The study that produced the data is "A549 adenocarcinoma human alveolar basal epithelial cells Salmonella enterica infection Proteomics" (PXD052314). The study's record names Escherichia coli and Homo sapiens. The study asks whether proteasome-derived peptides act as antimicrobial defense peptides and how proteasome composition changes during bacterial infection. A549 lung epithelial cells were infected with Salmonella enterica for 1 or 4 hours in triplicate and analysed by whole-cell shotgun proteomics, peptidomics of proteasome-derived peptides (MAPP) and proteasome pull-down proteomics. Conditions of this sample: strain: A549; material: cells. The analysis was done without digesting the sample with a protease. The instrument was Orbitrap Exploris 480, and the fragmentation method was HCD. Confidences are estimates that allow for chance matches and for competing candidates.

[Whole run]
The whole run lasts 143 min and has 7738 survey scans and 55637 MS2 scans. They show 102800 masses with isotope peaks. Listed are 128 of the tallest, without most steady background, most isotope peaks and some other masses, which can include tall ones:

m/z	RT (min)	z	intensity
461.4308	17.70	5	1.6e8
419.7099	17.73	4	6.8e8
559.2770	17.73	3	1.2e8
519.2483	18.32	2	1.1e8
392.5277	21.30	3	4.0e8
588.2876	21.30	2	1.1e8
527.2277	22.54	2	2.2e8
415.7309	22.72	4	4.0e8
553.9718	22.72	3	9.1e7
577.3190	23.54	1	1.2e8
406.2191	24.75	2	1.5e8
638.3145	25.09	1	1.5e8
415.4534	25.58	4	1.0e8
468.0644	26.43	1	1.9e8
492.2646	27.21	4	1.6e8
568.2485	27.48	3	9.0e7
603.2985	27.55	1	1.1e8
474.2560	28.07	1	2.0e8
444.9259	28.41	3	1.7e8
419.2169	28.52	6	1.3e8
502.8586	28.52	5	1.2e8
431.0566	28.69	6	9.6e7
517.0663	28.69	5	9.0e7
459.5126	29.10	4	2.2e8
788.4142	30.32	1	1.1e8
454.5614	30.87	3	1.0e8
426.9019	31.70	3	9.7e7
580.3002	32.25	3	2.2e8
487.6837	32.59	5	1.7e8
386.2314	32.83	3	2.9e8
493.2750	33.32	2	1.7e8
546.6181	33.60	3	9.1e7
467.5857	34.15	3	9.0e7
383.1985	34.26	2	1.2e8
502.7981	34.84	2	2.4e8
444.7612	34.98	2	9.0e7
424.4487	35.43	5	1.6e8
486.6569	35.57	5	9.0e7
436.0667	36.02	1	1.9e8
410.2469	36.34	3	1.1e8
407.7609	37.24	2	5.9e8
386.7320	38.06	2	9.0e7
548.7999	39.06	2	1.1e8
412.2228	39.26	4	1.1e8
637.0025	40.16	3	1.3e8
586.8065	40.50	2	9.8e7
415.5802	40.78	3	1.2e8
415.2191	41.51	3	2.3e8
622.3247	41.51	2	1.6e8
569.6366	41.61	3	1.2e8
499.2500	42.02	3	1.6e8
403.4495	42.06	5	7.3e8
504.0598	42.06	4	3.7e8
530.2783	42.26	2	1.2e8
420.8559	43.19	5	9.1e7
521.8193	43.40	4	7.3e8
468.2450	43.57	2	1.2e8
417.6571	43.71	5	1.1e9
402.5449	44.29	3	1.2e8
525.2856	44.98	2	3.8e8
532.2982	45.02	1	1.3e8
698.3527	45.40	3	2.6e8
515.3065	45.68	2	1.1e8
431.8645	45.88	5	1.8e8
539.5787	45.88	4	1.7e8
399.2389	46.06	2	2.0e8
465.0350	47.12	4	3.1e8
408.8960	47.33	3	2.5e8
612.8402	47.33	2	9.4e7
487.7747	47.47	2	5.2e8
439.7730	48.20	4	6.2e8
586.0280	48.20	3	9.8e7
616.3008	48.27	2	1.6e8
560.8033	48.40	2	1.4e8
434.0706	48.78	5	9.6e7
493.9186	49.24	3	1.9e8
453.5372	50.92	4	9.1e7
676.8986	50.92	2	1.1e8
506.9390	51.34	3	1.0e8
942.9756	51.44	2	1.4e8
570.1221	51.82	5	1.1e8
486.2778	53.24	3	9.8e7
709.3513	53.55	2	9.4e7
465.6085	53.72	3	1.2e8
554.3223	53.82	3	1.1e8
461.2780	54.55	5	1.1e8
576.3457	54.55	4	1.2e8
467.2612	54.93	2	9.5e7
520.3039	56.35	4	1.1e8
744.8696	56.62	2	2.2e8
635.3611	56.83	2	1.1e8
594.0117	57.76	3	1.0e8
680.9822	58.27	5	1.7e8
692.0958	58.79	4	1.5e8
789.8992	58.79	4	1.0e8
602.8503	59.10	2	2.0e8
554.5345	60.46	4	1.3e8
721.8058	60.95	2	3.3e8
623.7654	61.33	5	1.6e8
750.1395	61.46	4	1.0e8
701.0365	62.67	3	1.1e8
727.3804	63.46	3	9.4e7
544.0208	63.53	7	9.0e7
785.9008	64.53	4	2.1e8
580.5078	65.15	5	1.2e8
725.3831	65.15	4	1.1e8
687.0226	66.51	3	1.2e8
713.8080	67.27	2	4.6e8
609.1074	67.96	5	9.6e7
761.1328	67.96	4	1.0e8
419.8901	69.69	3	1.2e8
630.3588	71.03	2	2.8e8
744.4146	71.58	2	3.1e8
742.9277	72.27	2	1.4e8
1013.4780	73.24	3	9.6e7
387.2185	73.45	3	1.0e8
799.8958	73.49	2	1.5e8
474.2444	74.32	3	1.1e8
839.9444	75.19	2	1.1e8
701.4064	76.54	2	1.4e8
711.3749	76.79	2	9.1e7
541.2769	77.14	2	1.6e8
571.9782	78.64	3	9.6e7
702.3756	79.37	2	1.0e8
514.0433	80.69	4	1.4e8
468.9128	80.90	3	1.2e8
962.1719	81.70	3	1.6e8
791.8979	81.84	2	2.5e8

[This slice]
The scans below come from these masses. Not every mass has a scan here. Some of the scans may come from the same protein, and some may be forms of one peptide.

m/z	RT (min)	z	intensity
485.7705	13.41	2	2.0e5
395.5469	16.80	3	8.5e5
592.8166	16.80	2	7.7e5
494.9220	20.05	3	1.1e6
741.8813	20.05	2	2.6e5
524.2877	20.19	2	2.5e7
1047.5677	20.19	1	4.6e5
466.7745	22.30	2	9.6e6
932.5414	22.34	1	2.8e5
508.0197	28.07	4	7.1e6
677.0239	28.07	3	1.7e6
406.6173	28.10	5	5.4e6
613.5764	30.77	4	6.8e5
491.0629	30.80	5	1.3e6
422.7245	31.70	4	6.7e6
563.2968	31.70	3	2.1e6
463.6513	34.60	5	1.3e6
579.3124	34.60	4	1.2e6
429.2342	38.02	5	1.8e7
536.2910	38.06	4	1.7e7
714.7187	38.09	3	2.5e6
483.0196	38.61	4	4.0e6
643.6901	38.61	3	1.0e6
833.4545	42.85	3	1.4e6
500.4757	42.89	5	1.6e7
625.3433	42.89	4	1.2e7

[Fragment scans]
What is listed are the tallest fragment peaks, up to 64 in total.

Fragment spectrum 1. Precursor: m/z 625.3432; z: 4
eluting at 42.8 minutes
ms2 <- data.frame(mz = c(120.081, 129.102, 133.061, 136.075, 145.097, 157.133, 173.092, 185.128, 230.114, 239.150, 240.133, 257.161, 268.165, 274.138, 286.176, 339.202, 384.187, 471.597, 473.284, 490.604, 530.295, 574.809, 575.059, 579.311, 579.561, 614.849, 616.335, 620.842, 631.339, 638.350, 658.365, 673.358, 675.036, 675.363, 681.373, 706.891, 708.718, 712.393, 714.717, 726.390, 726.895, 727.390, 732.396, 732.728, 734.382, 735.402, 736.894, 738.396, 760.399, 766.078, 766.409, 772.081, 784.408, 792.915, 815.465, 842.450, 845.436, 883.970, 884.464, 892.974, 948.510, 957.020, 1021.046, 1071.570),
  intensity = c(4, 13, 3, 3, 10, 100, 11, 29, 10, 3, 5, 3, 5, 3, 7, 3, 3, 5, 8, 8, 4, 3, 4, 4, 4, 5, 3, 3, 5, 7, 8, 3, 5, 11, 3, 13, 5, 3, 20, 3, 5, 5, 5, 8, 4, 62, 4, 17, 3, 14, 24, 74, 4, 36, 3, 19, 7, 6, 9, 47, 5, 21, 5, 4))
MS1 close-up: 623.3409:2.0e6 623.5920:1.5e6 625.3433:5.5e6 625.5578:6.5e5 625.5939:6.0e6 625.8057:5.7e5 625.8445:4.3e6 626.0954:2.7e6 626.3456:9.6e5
Candidates, best first:
1. AITATQKTVDGPSGKLWRDGRGAL (0.99)
Protein: Glyceraldehyde-3-phosphate dehydrogenase (GAPDH, P04406)
Peak identities: y5 at 473.284, y11++ at 614.849, y12++ at 658.365, y13++ at 706.891, y13+++ at 471.597, y14++ at 735.402, y14+++ at 490.604, y15++ at 792.915, y16++ at 842.450, y17++ at 892.974, y18++ at 957.020, y18+++ at 638.350, y19++ at 1021.046, y20++ at 1071.570, y20+++ at 714.717, y21+++ at 738.396, y22+++ at 772.081, y22++++ at 579.311, b2 at 185.128, b3 at 286.176, b8 at 815.465, b22+++ at 766.078, y7-NH3 at 727.390, y14-NH3++ at 726.895, y15-NH3++ at 784.408, y17-H2O++ at 883.970, y17-NH3++ at 884.464, y18-NH3++ at 948.510, b3-H2O at 268.165, b4-H2O at 339.202, a2 at 157.133, precursor-H2O++++ at 620.842, int TA-CO at 145.097, int TA at 173.092, int TQ at 230.114, int QK at 257.161, int TAT at 274.138, y22++++ isotope at 579.561, b22+++ isotope at 766.409

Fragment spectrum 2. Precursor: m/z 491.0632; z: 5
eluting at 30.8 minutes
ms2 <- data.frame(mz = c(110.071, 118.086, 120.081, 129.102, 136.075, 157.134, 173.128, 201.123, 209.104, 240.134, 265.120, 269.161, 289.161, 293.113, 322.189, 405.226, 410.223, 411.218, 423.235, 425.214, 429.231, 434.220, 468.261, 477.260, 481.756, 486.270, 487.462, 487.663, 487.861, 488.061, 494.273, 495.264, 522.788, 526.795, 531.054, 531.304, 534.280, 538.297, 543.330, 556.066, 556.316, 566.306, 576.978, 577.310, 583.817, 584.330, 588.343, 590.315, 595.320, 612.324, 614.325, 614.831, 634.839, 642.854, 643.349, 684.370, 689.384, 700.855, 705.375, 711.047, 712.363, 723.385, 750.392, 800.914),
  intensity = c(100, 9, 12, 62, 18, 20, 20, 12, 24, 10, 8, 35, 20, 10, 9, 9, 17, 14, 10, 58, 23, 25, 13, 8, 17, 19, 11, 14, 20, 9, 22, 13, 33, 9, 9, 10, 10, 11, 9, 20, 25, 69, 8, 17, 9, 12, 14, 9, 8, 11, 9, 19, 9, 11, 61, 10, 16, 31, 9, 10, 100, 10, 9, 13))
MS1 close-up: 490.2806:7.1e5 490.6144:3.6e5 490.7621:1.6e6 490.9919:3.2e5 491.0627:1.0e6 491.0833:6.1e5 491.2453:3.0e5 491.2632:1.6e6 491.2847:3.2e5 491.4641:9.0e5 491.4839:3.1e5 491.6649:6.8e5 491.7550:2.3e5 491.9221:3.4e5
Candidates, best first:
1. HAITATQKTVDGPSGKLWRDGRG (0.99)
Protein: Glyceraldehyde-3-phosphate dehydrogenase (GAPDH, P04406)
Peak identities: y3 at 289.161, y9++ at 522.788, y10++ at 566.306, y11++ at 614.831, y11+++ at 410.223, y12++ at 643.349, y12+++ at 429.231, y13++ at 700.855, y14++ at 750.392, y15++ at 800.914, y15+++ at 534.280, y16+++ at 576.978, b2 at 209.104, b3 at 322.189, b4 at 423.235, b5 at 494.273, b6 at 595.320, b7 at 723.385, b11++ at 583.817, b12++ at 612.324, y12-NH3++ at 634.839, b4-H2O at 405.226, b6-H2O at 577.310, b7-H2O at 705.375, precursor-H2O^5 at 487.462, precursor-NH3^5 at 487.663, int TV-CO at 173.128, int TV at 201.123, imm H at 110.071, precursor-NH3^5 isotope at 487.861, precursor-NH3^5 2nd isotope at 488.061

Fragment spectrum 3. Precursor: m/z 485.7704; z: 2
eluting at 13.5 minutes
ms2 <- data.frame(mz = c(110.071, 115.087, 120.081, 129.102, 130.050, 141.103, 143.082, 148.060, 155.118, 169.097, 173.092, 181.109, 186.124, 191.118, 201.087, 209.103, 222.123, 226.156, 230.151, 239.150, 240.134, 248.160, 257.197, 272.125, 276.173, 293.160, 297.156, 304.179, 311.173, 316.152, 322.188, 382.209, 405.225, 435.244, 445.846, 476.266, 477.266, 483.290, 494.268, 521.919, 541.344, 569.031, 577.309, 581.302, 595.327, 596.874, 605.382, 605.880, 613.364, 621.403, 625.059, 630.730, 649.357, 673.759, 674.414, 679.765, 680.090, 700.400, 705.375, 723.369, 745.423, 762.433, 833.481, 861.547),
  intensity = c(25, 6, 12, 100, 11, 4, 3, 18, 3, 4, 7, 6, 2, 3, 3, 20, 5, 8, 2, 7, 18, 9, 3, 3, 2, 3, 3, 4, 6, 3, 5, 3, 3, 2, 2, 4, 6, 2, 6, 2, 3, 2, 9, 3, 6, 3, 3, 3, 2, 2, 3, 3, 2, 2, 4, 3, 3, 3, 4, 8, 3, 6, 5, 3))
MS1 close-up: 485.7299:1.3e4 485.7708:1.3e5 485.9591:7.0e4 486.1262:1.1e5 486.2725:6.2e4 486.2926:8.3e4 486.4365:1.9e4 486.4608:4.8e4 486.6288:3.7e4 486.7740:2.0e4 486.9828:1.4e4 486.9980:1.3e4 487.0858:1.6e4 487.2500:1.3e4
Relative to scan 2, this peptide measures about 1480.75 Da lighter. Shared peaks include scan 2's b2, b3, b5, b6 and b7.
Candidates, best first:
1. HAITATQKT (0.99)
Protein: Glyceraldehyde-3-phosphate dehydrogenase (GAPDH, P04406)
Peak identities: y2 at 248.160, y4 at 477.266, y6 at 649.357, y7 at 762.433, y8 at 833.481, b2 at 209.103, b3 at 322.188, b5 at 494.268, b6 at 595.327, b7 at 723.369, y2-H2O at 230.151, y7-NH3 at 745.423, b3-H2O at 304.179, b4-H2O at 405.225, b5-H2O at 476.266, b6-H2O at 577.309, b7-H2O at 705.375, a2 at 181.109, imm H at 110.071

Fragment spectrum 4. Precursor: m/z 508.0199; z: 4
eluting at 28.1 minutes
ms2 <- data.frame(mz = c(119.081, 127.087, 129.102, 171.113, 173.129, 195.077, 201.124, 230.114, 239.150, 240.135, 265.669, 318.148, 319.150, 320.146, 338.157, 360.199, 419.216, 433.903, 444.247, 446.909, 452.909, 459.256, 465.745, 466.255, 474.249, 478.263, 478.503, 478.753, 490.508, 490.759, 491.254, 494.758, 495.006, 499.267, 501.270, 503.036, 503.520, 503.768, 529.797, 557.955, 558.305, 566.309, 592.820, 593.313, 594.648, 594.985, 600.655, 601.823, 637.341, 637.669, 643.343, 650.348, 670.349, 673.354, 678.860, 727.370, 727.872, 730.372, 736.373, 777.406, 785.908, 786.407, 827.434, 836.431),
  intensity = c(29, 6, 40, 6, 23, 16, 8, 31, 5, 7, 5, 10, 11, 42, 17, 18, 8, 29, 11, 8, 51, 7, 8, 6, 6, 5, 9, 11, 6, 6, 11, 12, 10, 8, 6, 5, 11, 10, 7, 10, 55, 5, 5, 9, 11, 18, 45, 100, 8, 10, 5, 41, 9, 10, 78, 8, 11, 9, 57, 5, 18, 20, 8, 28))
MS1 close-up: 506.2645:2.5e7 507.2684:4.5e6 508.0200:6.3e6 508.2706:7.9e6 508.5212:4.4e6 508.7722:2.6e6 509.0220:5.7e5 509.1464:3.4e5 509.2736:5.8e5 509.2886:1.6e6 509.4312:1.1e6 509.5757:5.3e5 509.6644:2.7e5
Candidates, best first:
1. TQKTVDGPSGKLWRDGRGA (0.99)
Protein: Glyceraldehyde-3-phosphate dehydrogenase (GAPDH, P04406)
Peak identities: y4 at 360.199, y8++ at 465.745, y9++ at 529.797, y10++ at 558.305, y11++ at 601.823, y12++ at 650.348, y12+++ at 433.903, y13++ at 678.860, y13+++ at 452.909, y14++ at 736.373, y14+++ at 491.254, y15++ at 785.908, y16++ at 836.431, y16+++ at 557.955, y17+++ at 600.655, y18+++ at 643.343, b2 at 230.114, b4 at 459.256, b6 at 673.354, b7 at 730.372, b8 at 827.434, y11-H2O++ at 592.820, y11-NH3++ at 593.313, y13-NH3++ at 670.349, y14-H2O++ at 727.370, precursor-H2O++++ at 503.520, precursor-NH3++++ at 503.768, int TV-CO at 173.129, int TV at 201.124, int KTVD at 444.247, y14-H2O++ isotope at 727.872, y15++ isotope at 786.407

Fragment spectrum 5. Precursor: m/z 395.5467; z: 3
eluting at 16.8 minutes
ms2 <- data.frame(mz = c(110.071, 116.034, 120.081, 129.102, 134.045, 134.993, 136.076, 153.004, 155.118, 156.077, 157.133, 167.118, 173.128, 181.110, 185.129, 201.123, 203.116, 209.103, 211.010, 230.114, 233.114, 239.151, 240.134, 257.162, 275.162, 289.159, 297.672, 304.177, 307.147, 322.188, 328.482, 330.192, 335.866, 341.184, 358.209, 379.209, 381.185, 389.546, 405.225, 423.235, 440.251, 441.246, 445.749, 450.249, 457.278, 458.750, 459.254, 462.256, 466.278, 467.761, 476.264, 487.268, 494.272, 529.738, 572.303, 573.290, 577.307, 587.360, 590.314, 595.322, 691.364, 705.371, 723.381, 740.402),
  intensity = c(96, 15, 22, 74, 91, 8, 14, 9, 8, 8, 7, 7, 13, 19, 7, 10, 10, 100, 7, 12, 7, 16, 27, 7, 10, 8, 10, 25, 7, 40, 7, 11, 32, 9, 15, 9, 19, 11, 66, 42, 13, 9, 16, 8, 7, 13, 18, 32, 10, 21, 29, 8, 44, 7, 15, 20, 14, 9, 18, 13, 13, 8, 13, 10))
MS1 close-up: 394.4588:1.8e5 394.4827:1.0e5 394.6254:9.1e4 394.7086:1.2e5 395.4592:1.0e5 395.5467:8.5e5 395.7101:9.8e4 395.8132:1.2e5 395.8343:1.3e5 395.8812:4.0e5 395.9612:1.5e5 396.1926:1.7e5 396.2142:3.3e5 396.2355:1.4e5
Against scan 3, the neutral mass is about 214.09 Da heavier. Recurring here: that scan's b2, b3, b5, b6 and b7. Moved by the same mass: scan 3's y2 to 462.256 (y4 here), y4 to 691.364 (y6 here).
Candidates, best first:
1. HAITATQKTVD (0.99)
Protein: Glyceraldehyde-3-phosphate dehydrogenase (GAPDH, P04406)
Peak identities: y1 at 134.045, y2 at 233.114, y4 at 462.256, y5 at 590.314, y6 at 691.364, b2 at 209.103, b3 at 322.188, b4 at 423.235, b5 at 494.272, b6 at 595.322, b7 at 723.381, y1-H2O at 116.034, y5-H2O at 572.303, y5-NH3 at 573.290, b3-H2O at 304.177, b4-H2O at 405.225, b4-H2O++ at 203.116, b5-H2O at 476.264, b6-H2O at 577.307, b6-H2O++ at 289.159, b7-H2O at 705.371, b9-H2O++ at 467.761, a2 at 181.110, a5 at 466.278, precursor-H2O+++ at 389.546, int AI-CO at 157.133, int TV-CO at 173.128, int AI at 185.129, int TV at 201.123, int TQ at 230.114, int QK at 257.162, int TQK at 358.209, int QKTV at 457.278, int TQKT at 459.254, imm H at 110.071

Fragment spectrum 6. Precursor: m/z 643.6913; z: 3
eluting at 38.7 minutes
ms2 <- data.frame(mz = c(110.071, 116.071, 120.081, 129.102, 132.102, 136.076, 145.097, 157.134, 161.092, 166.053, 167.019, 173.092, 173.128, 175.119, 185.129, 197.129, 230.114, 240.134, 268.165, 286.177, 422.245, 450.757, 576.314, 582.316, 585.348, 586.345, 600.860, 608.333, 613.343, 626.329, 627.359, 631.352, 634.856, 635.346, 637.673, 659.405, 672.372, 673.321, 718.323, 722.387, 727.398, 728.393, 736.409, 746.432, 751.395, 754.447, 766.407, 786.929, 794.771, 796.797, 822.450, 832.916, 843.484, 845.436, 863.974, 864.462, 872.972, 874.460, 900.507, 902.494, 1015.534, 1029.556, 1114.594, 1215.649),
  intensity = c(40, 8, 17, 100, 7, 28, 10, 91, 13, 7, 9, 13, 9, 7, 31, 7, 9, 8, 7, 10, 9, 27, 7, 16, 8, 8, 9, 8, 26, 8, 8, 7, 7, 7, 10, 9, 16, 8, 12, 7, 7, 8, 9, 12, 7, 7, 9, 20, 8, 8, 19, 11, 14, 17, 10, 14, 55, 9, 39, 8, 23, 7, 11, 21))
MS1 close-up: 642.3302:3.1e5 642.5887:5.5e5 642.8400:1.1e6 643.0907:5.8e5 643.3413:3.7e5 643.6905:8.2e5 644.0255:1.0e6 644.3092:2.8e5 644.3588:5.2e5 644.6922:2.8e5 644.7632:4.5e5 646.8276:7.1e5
Against scan 1, the neutral mass is about 569.29 Da lighter. Shared peaks include that scan's b2 and b3. Moved by the same mass, divided by the ion's charge: scan 1's y13++ to 422.245 (y7++ here), y14++ to 450.757 (y8++ here), y17++ to 608.333 (y11++ here), y18++ to 672.372 (y12++ here), y19++ to 736.409 (y13++ here).
Candidates, best first:
1. AITATQKTVDGPSGKLWR (0.99)
Protein: Glyceraldehyde-3-phosphate dehydrogenase (GAPDH, P04406)
Peak identities: y1 at 175.119, y5 at 659.405, y6 at 746.432, y7 at 843.484, y7++ at 422.245, y8 at 900.507, y8++ at 450.757, y9 at 1015.534, y10 at 1114.594, y11 at 1215.649, y11++ at 608.333, y12++ at 672.372, y13++ at 736.409, y14++ at 786.929, y15++ at 822.450, y16++ at 872.972, y16+++ at 582.316, b2 at 185.129, b3 at 286.177, b10 at 1029.556, b15++ at 728.393, y4-NH3 at 585.348, y13-H2O++ at 727.398, y16-H2O++ at 863.974, y16-NH3++ at 864.462, b3-H2O at 268.165, a2 at 157.134, int TA-CO at 145.097, int TA at 173.092, int TQ at 230.114

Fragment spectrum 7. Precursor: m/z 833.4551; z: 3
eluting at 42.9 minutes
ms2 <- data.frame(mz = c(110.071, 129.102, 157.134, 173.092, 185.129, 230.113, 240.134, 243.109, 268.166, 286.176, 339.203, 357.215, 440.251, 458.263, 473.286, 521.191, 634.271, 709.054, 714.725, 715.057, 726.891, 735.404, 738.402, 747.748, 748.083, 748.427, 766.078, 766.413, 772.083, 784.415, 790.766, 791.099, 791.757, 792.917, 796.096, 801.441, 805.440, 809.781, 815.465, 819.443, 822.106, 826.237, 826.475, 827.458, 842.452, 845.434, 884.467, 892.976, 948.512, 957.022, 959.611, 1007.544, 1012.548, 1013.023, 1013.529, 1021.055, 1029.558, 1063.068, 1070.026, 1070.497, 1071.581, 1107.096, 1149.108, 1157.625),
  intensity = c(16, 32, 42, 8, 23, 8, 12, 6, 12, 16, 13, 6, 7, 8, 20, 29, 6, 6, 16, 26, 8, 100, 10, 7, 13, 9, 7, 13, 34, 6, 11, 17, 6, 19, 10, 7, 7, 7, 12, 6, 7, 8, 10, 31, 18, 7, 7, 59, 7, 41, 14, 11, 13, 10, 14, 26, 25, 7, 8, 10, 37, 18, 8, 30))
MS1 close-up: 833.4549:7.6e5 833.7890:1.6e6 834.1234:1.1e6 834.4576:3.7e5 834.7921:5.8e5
Same neutral mass as scan 1, in a different charge state and at about the same time. The peaks in common include that scan's y15++, y16++, y17++, y18++, y19++, y20++, y21+++ and y22+++.
Candidates, best first:
1. AITATQKTVDGPSGKLWRDGRGAL (0.90)
Protein: Glyceraldehyde-3-phosphate dehydrogenase (GAPDH, P04406)
Peak identities: y5 at 473.286, y14++ at 735.404, y15++ at 792.917, y16++ at 842.452, y17++ at 892.976, y18++ at 957.022, y19++ at 1021.055, y20++ at 1071.581, y21++ at 1107.096, y21+++ at 738.402, y22++ at 1157.625, y22+++ at 772.083, y23+++ at 809.781, b2 at 185.129, b3 at 286.176, b4 at 357.215, b5 at 458.263, b8 at 815.465, b10 at 1029.558, y14-NH3++ at 726.891, y17-NH3++ at 884.467, y18-NH3++ at 948.512, y20-NH3++ at 1063.068, y22-NH3++ at 1149.108, b3-H2O at 268.166, b4-H2O at 339.203, b5-H2O at 440.251, a2 at 157.134, precursor-H2O+++ at 827.458, int TA at 173.092, int TQ at 230.113

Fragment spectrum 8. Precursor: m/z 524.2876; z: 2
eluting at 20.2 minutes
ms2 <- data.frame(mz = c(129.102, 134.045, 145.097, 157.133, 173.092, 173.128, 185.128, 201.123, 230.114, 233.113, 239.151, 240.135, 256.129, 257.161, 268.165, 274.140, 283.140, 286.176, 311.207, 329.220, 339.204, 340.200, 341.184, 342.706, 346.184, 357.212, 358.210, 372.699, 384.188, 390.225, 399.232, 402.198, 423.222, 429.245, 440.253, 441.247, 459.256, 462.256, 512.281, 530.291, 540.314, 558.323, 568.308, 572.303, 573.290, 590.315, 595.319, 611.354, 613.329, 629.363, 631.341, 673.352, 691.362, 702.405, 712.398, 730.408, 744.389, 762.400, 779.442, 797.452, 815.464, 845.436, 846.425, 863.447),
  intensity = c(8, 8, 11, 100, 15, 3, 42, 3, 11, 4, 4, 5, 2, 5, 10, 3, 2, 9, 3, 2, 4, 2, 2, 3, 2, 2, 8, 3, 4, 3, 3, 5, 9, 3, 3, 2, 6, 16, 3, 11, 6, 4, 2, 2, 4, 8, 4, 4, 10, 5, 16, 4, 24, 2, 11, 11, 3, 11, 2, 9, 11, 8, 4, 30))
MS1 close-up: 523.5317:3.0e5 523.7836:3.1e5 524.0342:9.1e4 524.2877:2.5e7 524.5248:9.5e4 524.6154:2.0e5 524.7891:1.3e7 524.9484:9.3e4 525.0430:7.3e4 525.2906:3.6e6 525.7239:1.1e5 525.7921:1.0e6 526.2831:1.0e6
Compared with scan 5, this peptide measures about 137.06 Da lighter. The peaks in common include scan 5's y1, y2, y4, y5 and y6. Moved by the same mass: scan 5's b3 to 185.128 (b2 here), b4 to 286.176 (b3 here), b5 to 357.212 (b4 here).
Candidates, best first:
1. AITATQKTVD (0.99)
Protein: Glyceraldehyde-3-phosphate dehydrogenase (GAPDH, P04406)
Peak identities: y1 at 134.045, y2 at 233.113, y4 at 462.256, y5 at 590.315, y6 at 691.362, y6++ at 346.184, y7 at 762.400, y8 at 863.447, b2 at 185.128, b3 at 286.176, b4 at 357.212, b8 at 815.464, y5-H2O at 572.303, y5-NH3 at 573.290, y6-H2O at 673.352, y7-H2O at 744.389, y7-H2O++ at 372.699, y8-H2O at 845.436, y8-NH3 at 846.425, y8-H2O++ at 423.222, b3-H2O at 268.165, b4-H2O at 339.204, b5-H2O at 440.253, b6-H2O at 568.308, b8-H2O at 797.452, b8-H2O++ at 399.232, a2 at 157.133, a4 at 329.220, int TA-CO at 145.097, int TA at 173.092, int TV-CO at 173.128, int TV at 201.123, int TQ at 230.114, int TAT-H2O at 256.129, int QK at 257.161, int TAT at 274.140, int TQK-H2O at 340.200, int TQK at 358.210, int TATQ at 402.198, int ATQK at 429.245, int TQKT at 459.256

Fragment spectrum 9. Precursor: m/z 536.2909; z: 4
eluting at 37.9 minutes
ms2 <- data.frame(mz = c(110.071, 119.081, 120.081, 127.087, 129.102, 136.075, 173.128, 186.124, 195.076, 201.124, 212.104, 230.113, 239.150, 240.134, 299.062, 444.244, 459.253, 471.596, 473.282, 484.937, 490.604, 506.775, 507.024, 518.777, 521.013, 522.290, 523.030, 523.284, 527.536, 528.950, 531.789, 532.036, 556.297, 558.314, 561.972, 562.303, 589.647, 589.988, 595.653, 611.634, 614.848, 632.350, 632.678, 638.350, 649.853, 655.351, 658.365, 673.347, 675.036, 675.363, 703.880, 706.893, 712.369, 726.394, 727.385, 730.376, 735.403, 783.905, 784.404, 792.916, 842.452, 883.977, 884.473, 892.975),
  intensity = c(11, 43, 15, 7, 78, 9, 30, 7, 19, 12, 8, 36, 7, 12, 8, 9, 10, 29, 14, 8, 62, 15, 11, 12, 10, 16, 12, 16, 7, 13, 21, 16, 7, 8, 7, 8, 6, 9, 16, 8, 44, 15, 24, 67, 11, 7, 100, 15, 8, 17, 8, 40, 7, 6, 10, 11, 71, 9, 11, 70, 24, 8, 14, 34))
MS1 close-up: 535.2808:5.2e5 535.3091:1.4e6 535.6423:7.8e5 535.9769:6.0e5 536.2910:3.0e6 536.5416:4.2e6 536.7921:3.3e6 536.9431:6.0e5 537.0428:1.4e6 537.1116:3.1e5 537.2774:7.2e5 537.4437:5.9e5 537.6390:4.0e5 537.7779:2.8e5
Against scan 4, the neutral mass is about 113.08 Da heavier. Shared peaks include that scan's b2, b4, b6 and b7. Shifted by that mass, divided by the ion's charge: scan 4's y4 to 473.282 (y5 here), y8++ to 522.290 (y9++ here), y10++ to 614.848 (y11++ here), y11++ to 658.365 (y12++ here), y12++ to 706.893 (y13++ here).
Candidates, best first:
1. TQKTVDGPSGKLWRDGRGAL (0.99)
Protein: Glyceraldehyde-3-phosphate dehydrogenase (GAPDH, P04406)
Peak identities: y5 at 473.282, y9++ at 522.290, y11++ at 614.848, y12++ at 658.365, y13++ at 706.893, y13+++ at 471.596, y14++ at 735.403, y14+++ at 490.604, y15++ at 792.916, y15+++ at 528.950, y16++ at 842.452, y16+++ at 561.972, y17++ at 892.975, y17+++ at 595.653, y18+++ at 638.350, b2 at 230.113, b4 at 459.253, b6 at 673.347, b7 at 730.376, y7-H2O at 726.394, y7-NH3 at 727.385, y12-NH3++ at 649.853, y15-H2O++ at 783.905, y15-NH3++ at 784.404, y17-H2O++ at 883.977, y17-NH3++ at 884.473, b2-H2O at 212.104, b6-H2O at 655.351, b7-H2O at 712.369, precursor-H2O++++ at 531.789, precursor-NH3++++ at 532.036, int TV-CO at 173.128, int GK at 186.124, int TV at 201.124, int KTVD at 444.244, y16+++ isotope at 562.303

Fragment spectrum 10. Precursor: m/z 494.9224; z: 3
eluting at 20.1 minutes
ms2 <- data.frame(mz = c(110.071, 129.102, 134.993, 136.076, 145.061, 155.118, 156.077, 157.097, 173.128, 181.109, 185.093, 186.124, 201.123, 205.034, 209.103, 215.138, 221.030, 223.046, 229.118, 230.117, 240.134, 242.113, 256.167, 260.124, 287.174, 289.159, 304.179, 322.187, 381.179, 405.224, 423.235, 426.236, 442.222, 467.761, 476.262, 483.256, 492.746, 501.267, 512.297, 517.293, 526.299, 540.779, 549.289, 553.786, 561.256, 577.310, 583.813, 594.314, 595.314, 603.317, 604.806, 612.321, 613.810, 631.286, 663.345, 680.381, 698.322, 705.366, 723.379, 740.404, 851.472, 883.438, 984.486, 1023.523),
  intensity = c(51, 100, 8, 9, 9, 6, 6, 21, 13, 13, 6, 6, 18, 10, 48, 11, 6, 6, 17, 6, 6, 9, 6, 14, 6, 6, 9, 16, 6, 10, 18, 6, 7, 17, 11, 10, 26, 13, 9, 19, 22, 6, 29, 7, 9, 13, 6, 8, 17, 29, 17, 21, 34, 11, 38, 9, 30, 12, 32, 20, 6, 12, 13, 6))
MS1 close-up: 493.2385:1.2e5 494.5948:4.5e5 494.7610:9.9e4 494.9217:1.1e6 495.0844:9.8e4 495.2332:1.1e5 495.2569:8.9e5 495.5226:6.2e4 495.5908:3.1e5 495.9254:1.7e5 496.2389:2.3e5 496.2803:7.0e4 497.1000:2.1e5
Relative to scan 5, the neutral mass is about 298.13 Da heavier. The peaks in common include scan 5's b2, b3, b4, b6 and b7.
Candidates, best first:
1. HAITATQKTVDGPSG (0.99)
Protein: Glyceraldehyde-3-phosphate dehydrogenase (GAPDH, P04406)
Peak identities: y3 at 260.124, b2 at 209.103, b3 at 322.187, b4 at 423.235, b6 at 595.314, b7 at 723.379, b8 at 851.472, b8++ at 426.236, b10++ at 526.299, b11++ at 583.813, b12++ at 612.321, y2-H2O at 145.061, y3-H2O at 242.113, b3-H2O at 304.179, b4-H2O at 405.224, b5-H2O at 476.262, b6-H2O at 577.310, b6-H2O++ at 289.159, b7-H2O at 705.366, b9-H2O++ at 467.761, b10-H2O++ at 517.293, b12-H2O++ at 603.317, a2 at 181.109, int PS-CO at 157.097, int TV-CO at 173.128, int PS at 185.093, int TV at 201.123, int IT at 215.138, imm H at 110.071

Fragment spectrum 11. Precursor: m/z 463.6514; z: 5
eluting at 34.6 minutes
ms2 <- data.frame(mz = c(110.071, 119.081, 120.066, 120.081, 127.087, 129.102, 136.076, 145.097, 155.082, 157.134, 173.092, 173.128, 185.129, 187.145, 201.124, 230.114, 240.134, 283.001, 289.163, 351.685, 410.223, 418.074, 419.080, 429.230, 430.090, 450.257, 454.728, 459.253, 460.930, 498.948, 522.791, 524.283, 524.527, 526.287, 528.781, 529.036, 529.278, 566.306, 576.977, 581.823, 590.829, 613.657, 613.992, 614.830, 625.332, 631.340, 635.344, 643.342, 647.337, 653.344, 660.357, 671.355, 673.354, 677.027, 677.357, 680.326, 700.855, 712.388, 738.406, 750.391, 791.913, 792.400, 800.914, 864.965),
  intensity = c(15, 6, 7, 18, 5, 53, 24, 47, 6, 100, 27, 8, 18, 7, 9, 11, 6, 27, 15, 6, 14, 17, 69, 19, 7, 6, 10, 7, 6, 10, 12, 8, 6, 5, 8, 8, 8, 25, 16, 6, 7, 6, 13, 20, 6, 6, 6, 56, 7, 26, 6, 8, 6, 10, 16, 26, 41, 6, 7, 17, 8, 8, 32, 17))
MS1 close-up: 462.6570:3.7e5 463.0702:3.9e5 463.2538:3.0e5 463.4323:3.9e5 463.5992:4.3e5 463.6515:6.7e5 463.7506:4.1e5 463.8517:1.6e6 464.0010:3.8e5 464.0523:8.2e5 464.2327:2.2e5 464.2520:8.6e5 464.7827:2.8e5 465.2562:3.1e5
Relative to scan 2, the neutral mass is about 137.06 Da lighter. The peaks in common include scan 2's y11++, y11+++, y12++, y12+++, y13++, y14++, y15++ and y16+++. Moved by the same mass: that scan's b3 to 185.129 (b2 here).
Candidates, best first:
1. AITATQKTVDGPSGKLWRDGRG (0.99)
Protein: Glyceraldehyde-3-phosphate dehydrogenase (GAPDH, P04406)
Peak identities: y3 at 289.163, y9++ at 522.791, y10++ at 566.306, y11++ at 614.830, y11+++ at 410.223, y12++ at 643.342, y12+++ at 429.230, y13++ at 700.855, y14++ at 750.391, y15++ at 800.914, y16++ at 864.965, y16+++ at 576.977, y18+++ at 653.344, y19+++ at 677.027, b2 at 185.129, y15-H2O++ at 791.913, y15-NH3++ at 792.400, a2 at 157.134, int GP-CO at 127.087, int TA-CO at 145.097, int GP at 155.082, int TA at 173.092, int TV-CO at 173.128, int TV at 201.124, int TQ at 230.114, y19+++ isotope at 677.357

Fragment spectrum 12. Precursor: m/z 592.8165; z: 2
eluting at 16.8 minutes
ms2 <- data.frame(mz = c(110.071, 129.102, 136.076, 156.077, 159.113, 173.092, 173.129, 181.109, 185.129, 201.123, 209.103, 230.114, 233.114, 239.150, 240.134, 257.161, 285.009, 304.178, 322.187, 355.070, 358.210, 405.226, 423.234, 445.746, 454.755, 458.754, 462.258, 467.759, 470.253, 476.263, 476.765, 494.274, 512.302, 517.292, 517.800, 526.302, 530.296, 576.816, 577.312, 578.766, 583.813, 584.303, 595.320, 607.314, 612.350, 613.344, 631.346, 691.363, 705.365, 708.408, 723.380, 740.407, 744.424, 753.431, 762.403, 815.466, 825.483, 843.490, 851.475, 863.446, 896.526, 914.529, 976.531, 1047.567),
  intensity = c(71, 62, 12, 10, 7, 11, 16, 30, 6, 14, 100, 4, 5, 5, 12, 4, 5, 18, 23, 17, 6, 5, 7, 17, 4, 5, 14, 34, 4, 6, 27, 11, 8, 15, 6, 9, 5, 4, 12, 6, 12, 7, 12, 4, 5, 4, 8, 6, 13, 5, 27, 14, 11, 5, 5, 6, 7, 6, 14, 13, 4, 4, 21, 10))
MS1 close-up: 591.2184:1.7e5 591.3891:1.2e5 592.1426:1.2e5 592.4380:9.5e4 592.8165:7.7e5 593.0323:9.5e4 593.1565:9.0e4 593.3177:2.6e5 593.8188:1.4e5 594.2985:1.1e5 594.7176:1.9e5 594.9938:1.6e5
The same neutral mass as scan 5, at another charge and at about the same time. Shared peaks include scan 5's b3, b4, b5, b6, b7, y2, y4 and y6.
Candidates, best first:
1. HAITATQKTVD (0.99)
Protein: Glyceraldehyde-3-phosphate dehydrogenase (GAPDH, P04406)
Peak identities: y2 at 233.114, y4 at 462.258, y6 at 691.363, y7 at 762.403, y8 at 863.446, y9 at 976.531, y10 at 1047.567, b2 at 209.103, b3 at 322.187, b4 at 423.234, b5 at 494.274, b6 at 595.320, b7 at 723.380, b8 at 851.475, b9++ at 476.765, b10++ at 526.302, b3-H2O at 304.178, b4-H2O at 405.226, b5-H2O at 476.263, b6-H2O at 577.312, b7-H2O at 705.365, b9-H2O++ at 467.759, b10-H2O++ at 517.292, a2 at 181.109, precursor-H2O++ at 583.813, precursor-NH3++ at 584.303, int TA at 173.092, int TV-CO at 173.129, int AI at 185.129, int TV at 201.123, int TQ at 230.114, int QK at 257.161, int TQK at 358.210, imm H at 110.071

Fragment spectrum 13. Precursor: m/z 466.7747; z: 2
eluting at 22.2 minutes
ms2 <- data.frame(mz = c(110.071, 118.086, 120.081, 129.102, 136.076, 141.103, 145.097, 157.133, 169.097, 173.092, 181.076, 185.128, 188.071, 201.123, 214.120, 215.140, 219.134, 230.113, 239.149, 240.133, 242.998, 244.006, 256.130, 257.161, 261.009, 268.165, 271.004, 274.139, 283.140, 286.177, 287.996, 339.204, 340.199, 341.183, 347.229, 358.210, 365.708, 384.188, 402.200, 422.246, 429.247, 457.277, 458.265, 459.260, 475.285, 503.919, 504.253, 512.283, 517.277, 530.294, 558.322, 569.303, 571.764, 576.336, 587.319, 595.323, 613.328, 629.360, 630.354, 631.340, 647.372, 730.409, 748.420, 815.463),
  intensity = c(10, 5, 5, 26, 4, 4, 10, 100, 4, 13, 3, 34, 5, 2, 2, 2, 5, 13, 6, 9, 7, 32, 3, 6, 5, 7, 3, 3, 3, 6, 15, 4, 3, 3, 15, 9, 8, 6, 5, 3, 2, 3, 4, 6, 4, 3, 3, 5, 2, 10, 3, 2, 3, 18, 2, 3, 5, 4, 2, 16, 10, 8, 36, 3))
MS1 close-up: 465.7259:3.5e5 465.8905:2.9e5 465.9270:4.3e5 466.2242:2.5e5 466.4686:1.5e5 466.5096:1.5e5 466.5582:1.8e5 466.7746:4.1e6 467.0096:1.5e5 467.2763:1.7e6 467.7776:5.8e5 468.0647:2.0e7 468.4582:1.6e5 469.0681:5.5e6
Relative to scan 8, the neutral mass is about 115.03 Da lighter. Recurring here: scan 8's b2, b3 and b8. Moved by the same mass: scan 8's y2 to 118.086 (y1 here), y4 to 347.229 (y3 here), y5 to 475.285 (y4 here), y6 to 576.336 (y5 here), y7 to 647.372 (y6 here).
Candidates, best first:
1. AITATQKTV (0.99)
Protein: Glyceraldehyde-3-phosphate dehydrogenase (GAPDH, P04406)
Peak identities: y1 at 118.086, y2 at 219.134, y3 at 347.229, y4 at 475.285, y5 at 576.336, y6 at 647.372, y7 at 748.420, b2 at 185.128, b3 at 286.177, b5 at 458.265, b8 at 815.463, y2-H2O at 201.123, y4-H2O at 457.277, y5-H2O at 558.322, y6-H2O at 629.360, y7-H2O at 730.409, y7-H2O++ at 365.708, y8-H2O++ at 422.246, b3-H2O at 268.165, b4-H2O at 339.204, a2 at 157.133, int TA-CO at 145.097, int TA at 173.092, int IT at 215.140, int TQ at 230.113, int TAT-H2O at 256.130, int QK at 257.161, int TAT at 274.139, int TQK-H2O at 340.199, int TQK at 358.210, int TATQ at 402.200, int ATQK at 429.247

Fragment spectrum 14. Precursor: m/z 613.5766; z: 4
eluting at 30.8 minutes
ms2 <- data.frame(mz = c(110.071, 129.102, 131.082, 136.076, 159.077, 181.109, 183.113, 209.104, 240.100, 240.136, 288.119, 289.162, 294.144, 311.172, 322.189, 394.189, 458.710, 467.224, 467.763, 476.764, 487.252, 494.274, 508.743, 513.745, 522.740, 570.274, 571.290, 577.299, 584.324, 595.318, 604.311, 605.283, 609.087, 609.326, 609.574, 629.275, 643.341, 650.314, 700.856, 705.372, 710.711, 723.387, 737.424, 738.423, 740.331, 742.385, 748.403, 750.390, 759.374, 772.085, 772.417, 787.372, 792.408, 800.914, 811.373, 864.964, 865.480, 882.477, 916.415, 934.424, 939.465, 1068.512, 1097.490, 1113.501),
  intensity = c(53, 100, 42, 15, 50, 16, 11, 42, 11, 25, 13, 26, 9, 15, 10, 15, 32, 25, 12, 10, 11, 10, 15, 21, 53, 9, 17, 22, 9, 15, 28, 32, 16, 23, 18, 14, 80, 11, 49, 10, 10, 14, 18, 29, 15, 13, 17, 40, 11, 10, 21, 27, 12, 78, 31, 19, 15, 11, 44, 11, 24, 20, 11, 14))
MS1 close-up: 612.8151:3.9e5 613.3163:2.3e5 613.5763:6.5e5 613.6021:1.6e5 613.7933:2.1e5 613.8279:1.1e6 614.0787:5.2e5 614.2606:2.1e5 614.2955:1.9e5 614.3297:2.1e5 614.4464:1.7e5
Same neutral mass as scan 2, in a different charge state and at about the same time. Recurring here: that scan's b5, b6, b7, y3, y12++, y13++, y14++ and y15++.
Candidates, best first:
1. HAITATQKTVDGPSGKLWRDGRG (0.99)
Protein: Glyceraldehyde-3-phosphate dehydrogenase (GAPDH, P04406)
Peak identities: y3 at 289.162, y12++ at 643.341, y13++ at 700.856, y14++ at 750.390, y15++ at 800.914, y16++ at 864.964, y20+++ at 710.711, y21+++ at 748.403, y22+++ at 772.085, b2 at 209.104, b3 at 322.189, b5 at 494.274, b6 at 595.318, b7 at 723.387, b9++ at 476.764, y15-NH3++ at 792.408, b7-H2O at 705.372, b9-H2O++ at 467.763, a2 at 181.109, precursor-NH3++++ at 609.326, imm H at 110.071, precursor-NH3++++ isotope at 609.574, y22+++ isotope at 772.417

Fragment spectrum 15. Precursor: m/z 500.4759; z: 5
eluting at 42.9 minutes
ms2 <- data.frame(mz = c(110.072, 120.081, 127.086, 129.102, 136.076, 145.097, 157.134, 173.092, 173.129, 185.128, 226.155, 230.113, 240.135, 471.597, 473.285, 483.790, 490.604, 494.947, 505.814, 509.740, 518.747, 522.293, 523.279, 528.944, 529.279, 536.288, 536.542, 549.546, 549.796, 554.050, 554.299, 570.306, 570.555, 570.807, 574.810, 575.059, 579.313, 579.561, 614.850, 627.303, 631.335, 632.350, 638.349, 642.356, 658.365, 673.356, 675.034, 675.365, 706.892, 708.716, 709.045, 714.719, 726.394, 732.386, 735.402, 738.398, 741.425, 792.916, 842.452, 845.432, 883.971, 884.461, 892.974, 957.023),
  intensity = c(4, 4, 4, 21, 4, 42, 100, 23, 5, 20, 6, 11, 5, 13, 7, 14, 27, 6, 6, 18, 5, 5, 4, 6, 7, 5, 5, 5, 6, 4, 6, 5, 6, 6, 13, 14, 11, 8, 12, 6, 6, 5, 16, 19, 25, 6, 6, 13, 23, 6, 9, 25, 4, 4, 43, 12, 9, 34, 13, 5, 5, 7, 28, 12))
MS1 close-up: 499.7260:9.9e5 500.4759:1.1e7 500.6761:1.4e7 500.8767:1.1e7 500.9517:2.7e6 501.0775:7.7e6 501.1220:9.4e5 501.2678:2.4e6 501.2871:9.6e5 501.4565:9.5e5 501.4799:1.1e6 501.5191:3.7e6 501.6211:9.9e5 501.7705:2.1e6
The same neutral mass as scan 7, in a different charge state and at about the same time. Recurring here: that scan's b2, y5, y14++, y15++, y16++, y17++, y18++ and y21+++.
Candidates, best first:
1. AITATQKTVDGPSGKLWRDGRGAL (0.99)
Protein: Glyceraldehyde-3-phosphate dehydrogenase (GAPDH, P04406)
Peak identities: y5 at 473.285, y9++ at 522.293, y11++ at 614.850, y12++ at 658.365, y13++ at 706.892, y13+++ at 471.597, y14++ at 735.402, y14+++ at 490.604, y15++ at 792.916, y15+++ at 528.944, y16++ at 842.452, y17++ at 892.974, y18++ at 957.023, y18+++ at 638.349, y20+++ at 714.719, y21+++ at 738.398, b2 at 185.128, y6-H2O at 570.306, y7-H2O at 726.394, y17-H2O++ at 883.971, y17-NH3++ at 884.461, a2 at 157.134, int TA-CO at 145.097, int TA at 173.092, int TQ at 230.113, y15+++ isotope at 529.279

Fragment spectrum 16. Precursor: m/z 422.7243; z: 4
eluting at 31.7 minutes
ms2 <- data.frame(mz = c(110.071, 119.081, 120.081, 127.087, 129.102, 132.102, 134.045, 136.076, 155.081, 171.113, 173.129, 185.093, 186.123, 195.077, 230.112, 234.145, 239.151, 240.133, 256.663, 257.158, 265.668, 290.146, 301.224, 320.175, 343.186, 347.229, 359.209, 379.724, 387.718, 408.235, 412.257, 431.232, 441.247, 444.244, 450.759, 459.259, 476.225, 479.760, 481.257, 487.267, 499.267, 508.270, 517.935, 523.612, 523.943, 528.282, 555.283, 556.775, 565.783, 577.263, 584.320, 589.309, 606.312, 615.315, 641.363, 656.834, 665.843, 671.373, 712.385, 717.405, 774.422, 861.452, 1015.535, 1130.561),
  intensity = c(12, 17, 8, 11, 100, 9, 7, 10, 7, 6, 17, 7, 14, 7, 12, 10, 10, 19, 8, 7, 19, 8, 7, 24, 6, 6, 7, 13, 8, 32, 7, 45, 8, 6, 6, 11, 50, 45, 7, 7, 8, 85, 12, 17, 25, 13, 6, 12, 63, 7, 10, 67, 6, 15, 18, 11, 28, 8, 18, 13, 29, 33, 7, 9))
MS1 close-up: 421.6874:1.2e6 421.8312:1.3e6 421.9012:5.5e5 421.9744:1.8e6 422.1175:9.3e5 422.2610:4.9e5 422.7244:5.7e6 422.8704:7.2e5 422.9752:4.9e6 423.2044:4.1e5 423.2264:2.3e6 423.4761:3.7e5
Against scan 4, the neutral mass is about 341.18 Da lighter. The peaks in common include that scan's b2 and b4. Moved by the same mass, divided by the ion's charge: that scan's y9++ to 359.209 (y5++ here), y10++ to 387.718 (y6++ here), y11++ to 431.232 (y7++ here), y12++ to 479.760 (y8++ here), y12+++ to 320.175 (y8+++ here).
Candidates, best first:
1. TQKTVDGPSGKLWRD (0.99)
Protein: Glyceraldehyde-3-phosphate dehydrogenase (GAPDH, P04406)
Peak identities: y1 at 134.045, y2 at 290.146, y3 at 476.225, y4 at 589.309, y5 at 717.405, y5++ at 359.209, y6 at 774.422, y6++ at 387.718, y7 at 861.452, y7++ at 431.232, y8++ at 479.760, y8+++ at 320.175, y9 at 1015.535, y9++ at 508.270, y10 at 1130.561, y10++ at 565.783, y11++ at 615.315, y12++ at 665.843, b2 at 230.112, b4 at 459.259, y9-H2O++ at 499.267, y10-H2O++ at 556.775, y11-H2O++ at 606.312, y12-H2O++ at 656.834, b4-H2O at 441.247, int GP-CO at 127.087, int GP at 155.081, int PS at 185.093, int GK at 186.123, int WR at 343.186, int KTVD at 444.244

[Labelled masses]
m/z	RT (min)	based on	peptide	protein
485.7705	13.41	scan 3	HAITATQKT	GAPDH
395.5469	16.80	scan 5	HAITATQKTVD	GAPDH
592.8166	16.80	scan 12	HAITATQKTVD	GAPDH
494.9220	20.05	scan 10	HAITATQKTVDGPSG	GAPDH
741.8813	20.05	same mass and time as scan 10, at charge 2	HAITATQKTVDGPSG	GAPDH
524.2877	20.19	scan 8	AITATQKTVD	GAPDH
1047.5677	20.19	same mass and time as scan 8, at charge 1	AITATQKTVD	GAPDH
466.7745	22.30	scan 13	AITATQKTV	GAPDH
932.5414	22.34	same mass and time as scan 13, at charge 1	AITATQKTV	GAPDH
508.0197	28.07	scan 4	TQKTVDGPSGKLWRDGRGA	GAPDH
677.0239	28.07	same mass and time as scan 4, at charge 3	TQKTVDGPSGKLWRDGRGA	GAPDH
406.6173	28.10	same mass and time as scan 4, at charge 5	TQKTVDGPSGKLWRDGRGA	GAPDH
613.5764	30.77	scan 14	HAITATQKTVDGPSGKLWRDGRG	GAPDH
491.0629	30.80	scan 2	HAITATQKTVDGPSGKLWRDGRG	GAPDH
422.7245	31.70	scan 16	TQKTVDGPSGKLWRD	GAPDH
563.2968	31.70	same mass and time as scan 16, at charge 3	TQKTVDGPSGKLWRD	GAPDH
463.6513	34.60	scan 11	AITATQKTVDGPSGKLWRDGRG	GAPDH
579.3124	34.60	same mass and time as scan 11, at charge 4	AITATQKTVDGPSGKLWRDGRG	GAPDH
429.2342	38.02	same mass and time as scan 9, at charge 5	TQKTVDGPSGKLWRDGRGAL	GAPDH
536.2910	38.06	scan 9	TQKTVDGPSGKLWRDGRGAL	GAPDH
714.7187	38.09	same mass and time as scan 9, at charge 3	TQKTVDGPSGKLWRDGRGAL	GAPDH
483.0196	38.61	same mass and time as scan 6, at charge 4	AITATQKTVDGPSGKLWR	GAPDH
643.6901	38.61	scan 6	AITATQKTVDGPSGKLWR	GAPDH
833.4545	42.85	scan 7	AITATQKTVDGPSGKLWRDGRGAL	GAPDH
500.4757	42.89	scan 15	AITATQKTVDGPSGKLWRDGRGAL	GAPDH
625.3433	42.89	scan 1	AITATQKTVDGPSGKLWRDGRGAL	GAPDH

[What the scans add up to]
- Scans 1, 2, 3, 4, 5, 6, 7, 8, 9, 10, 11, 12, 13, 14, 15 and 16: 12 peptides of Glyceraldehyde-3-phosphate dehydrogenase (GAPDH, P04406). These scans cover residues 179-203 of its 335 residues.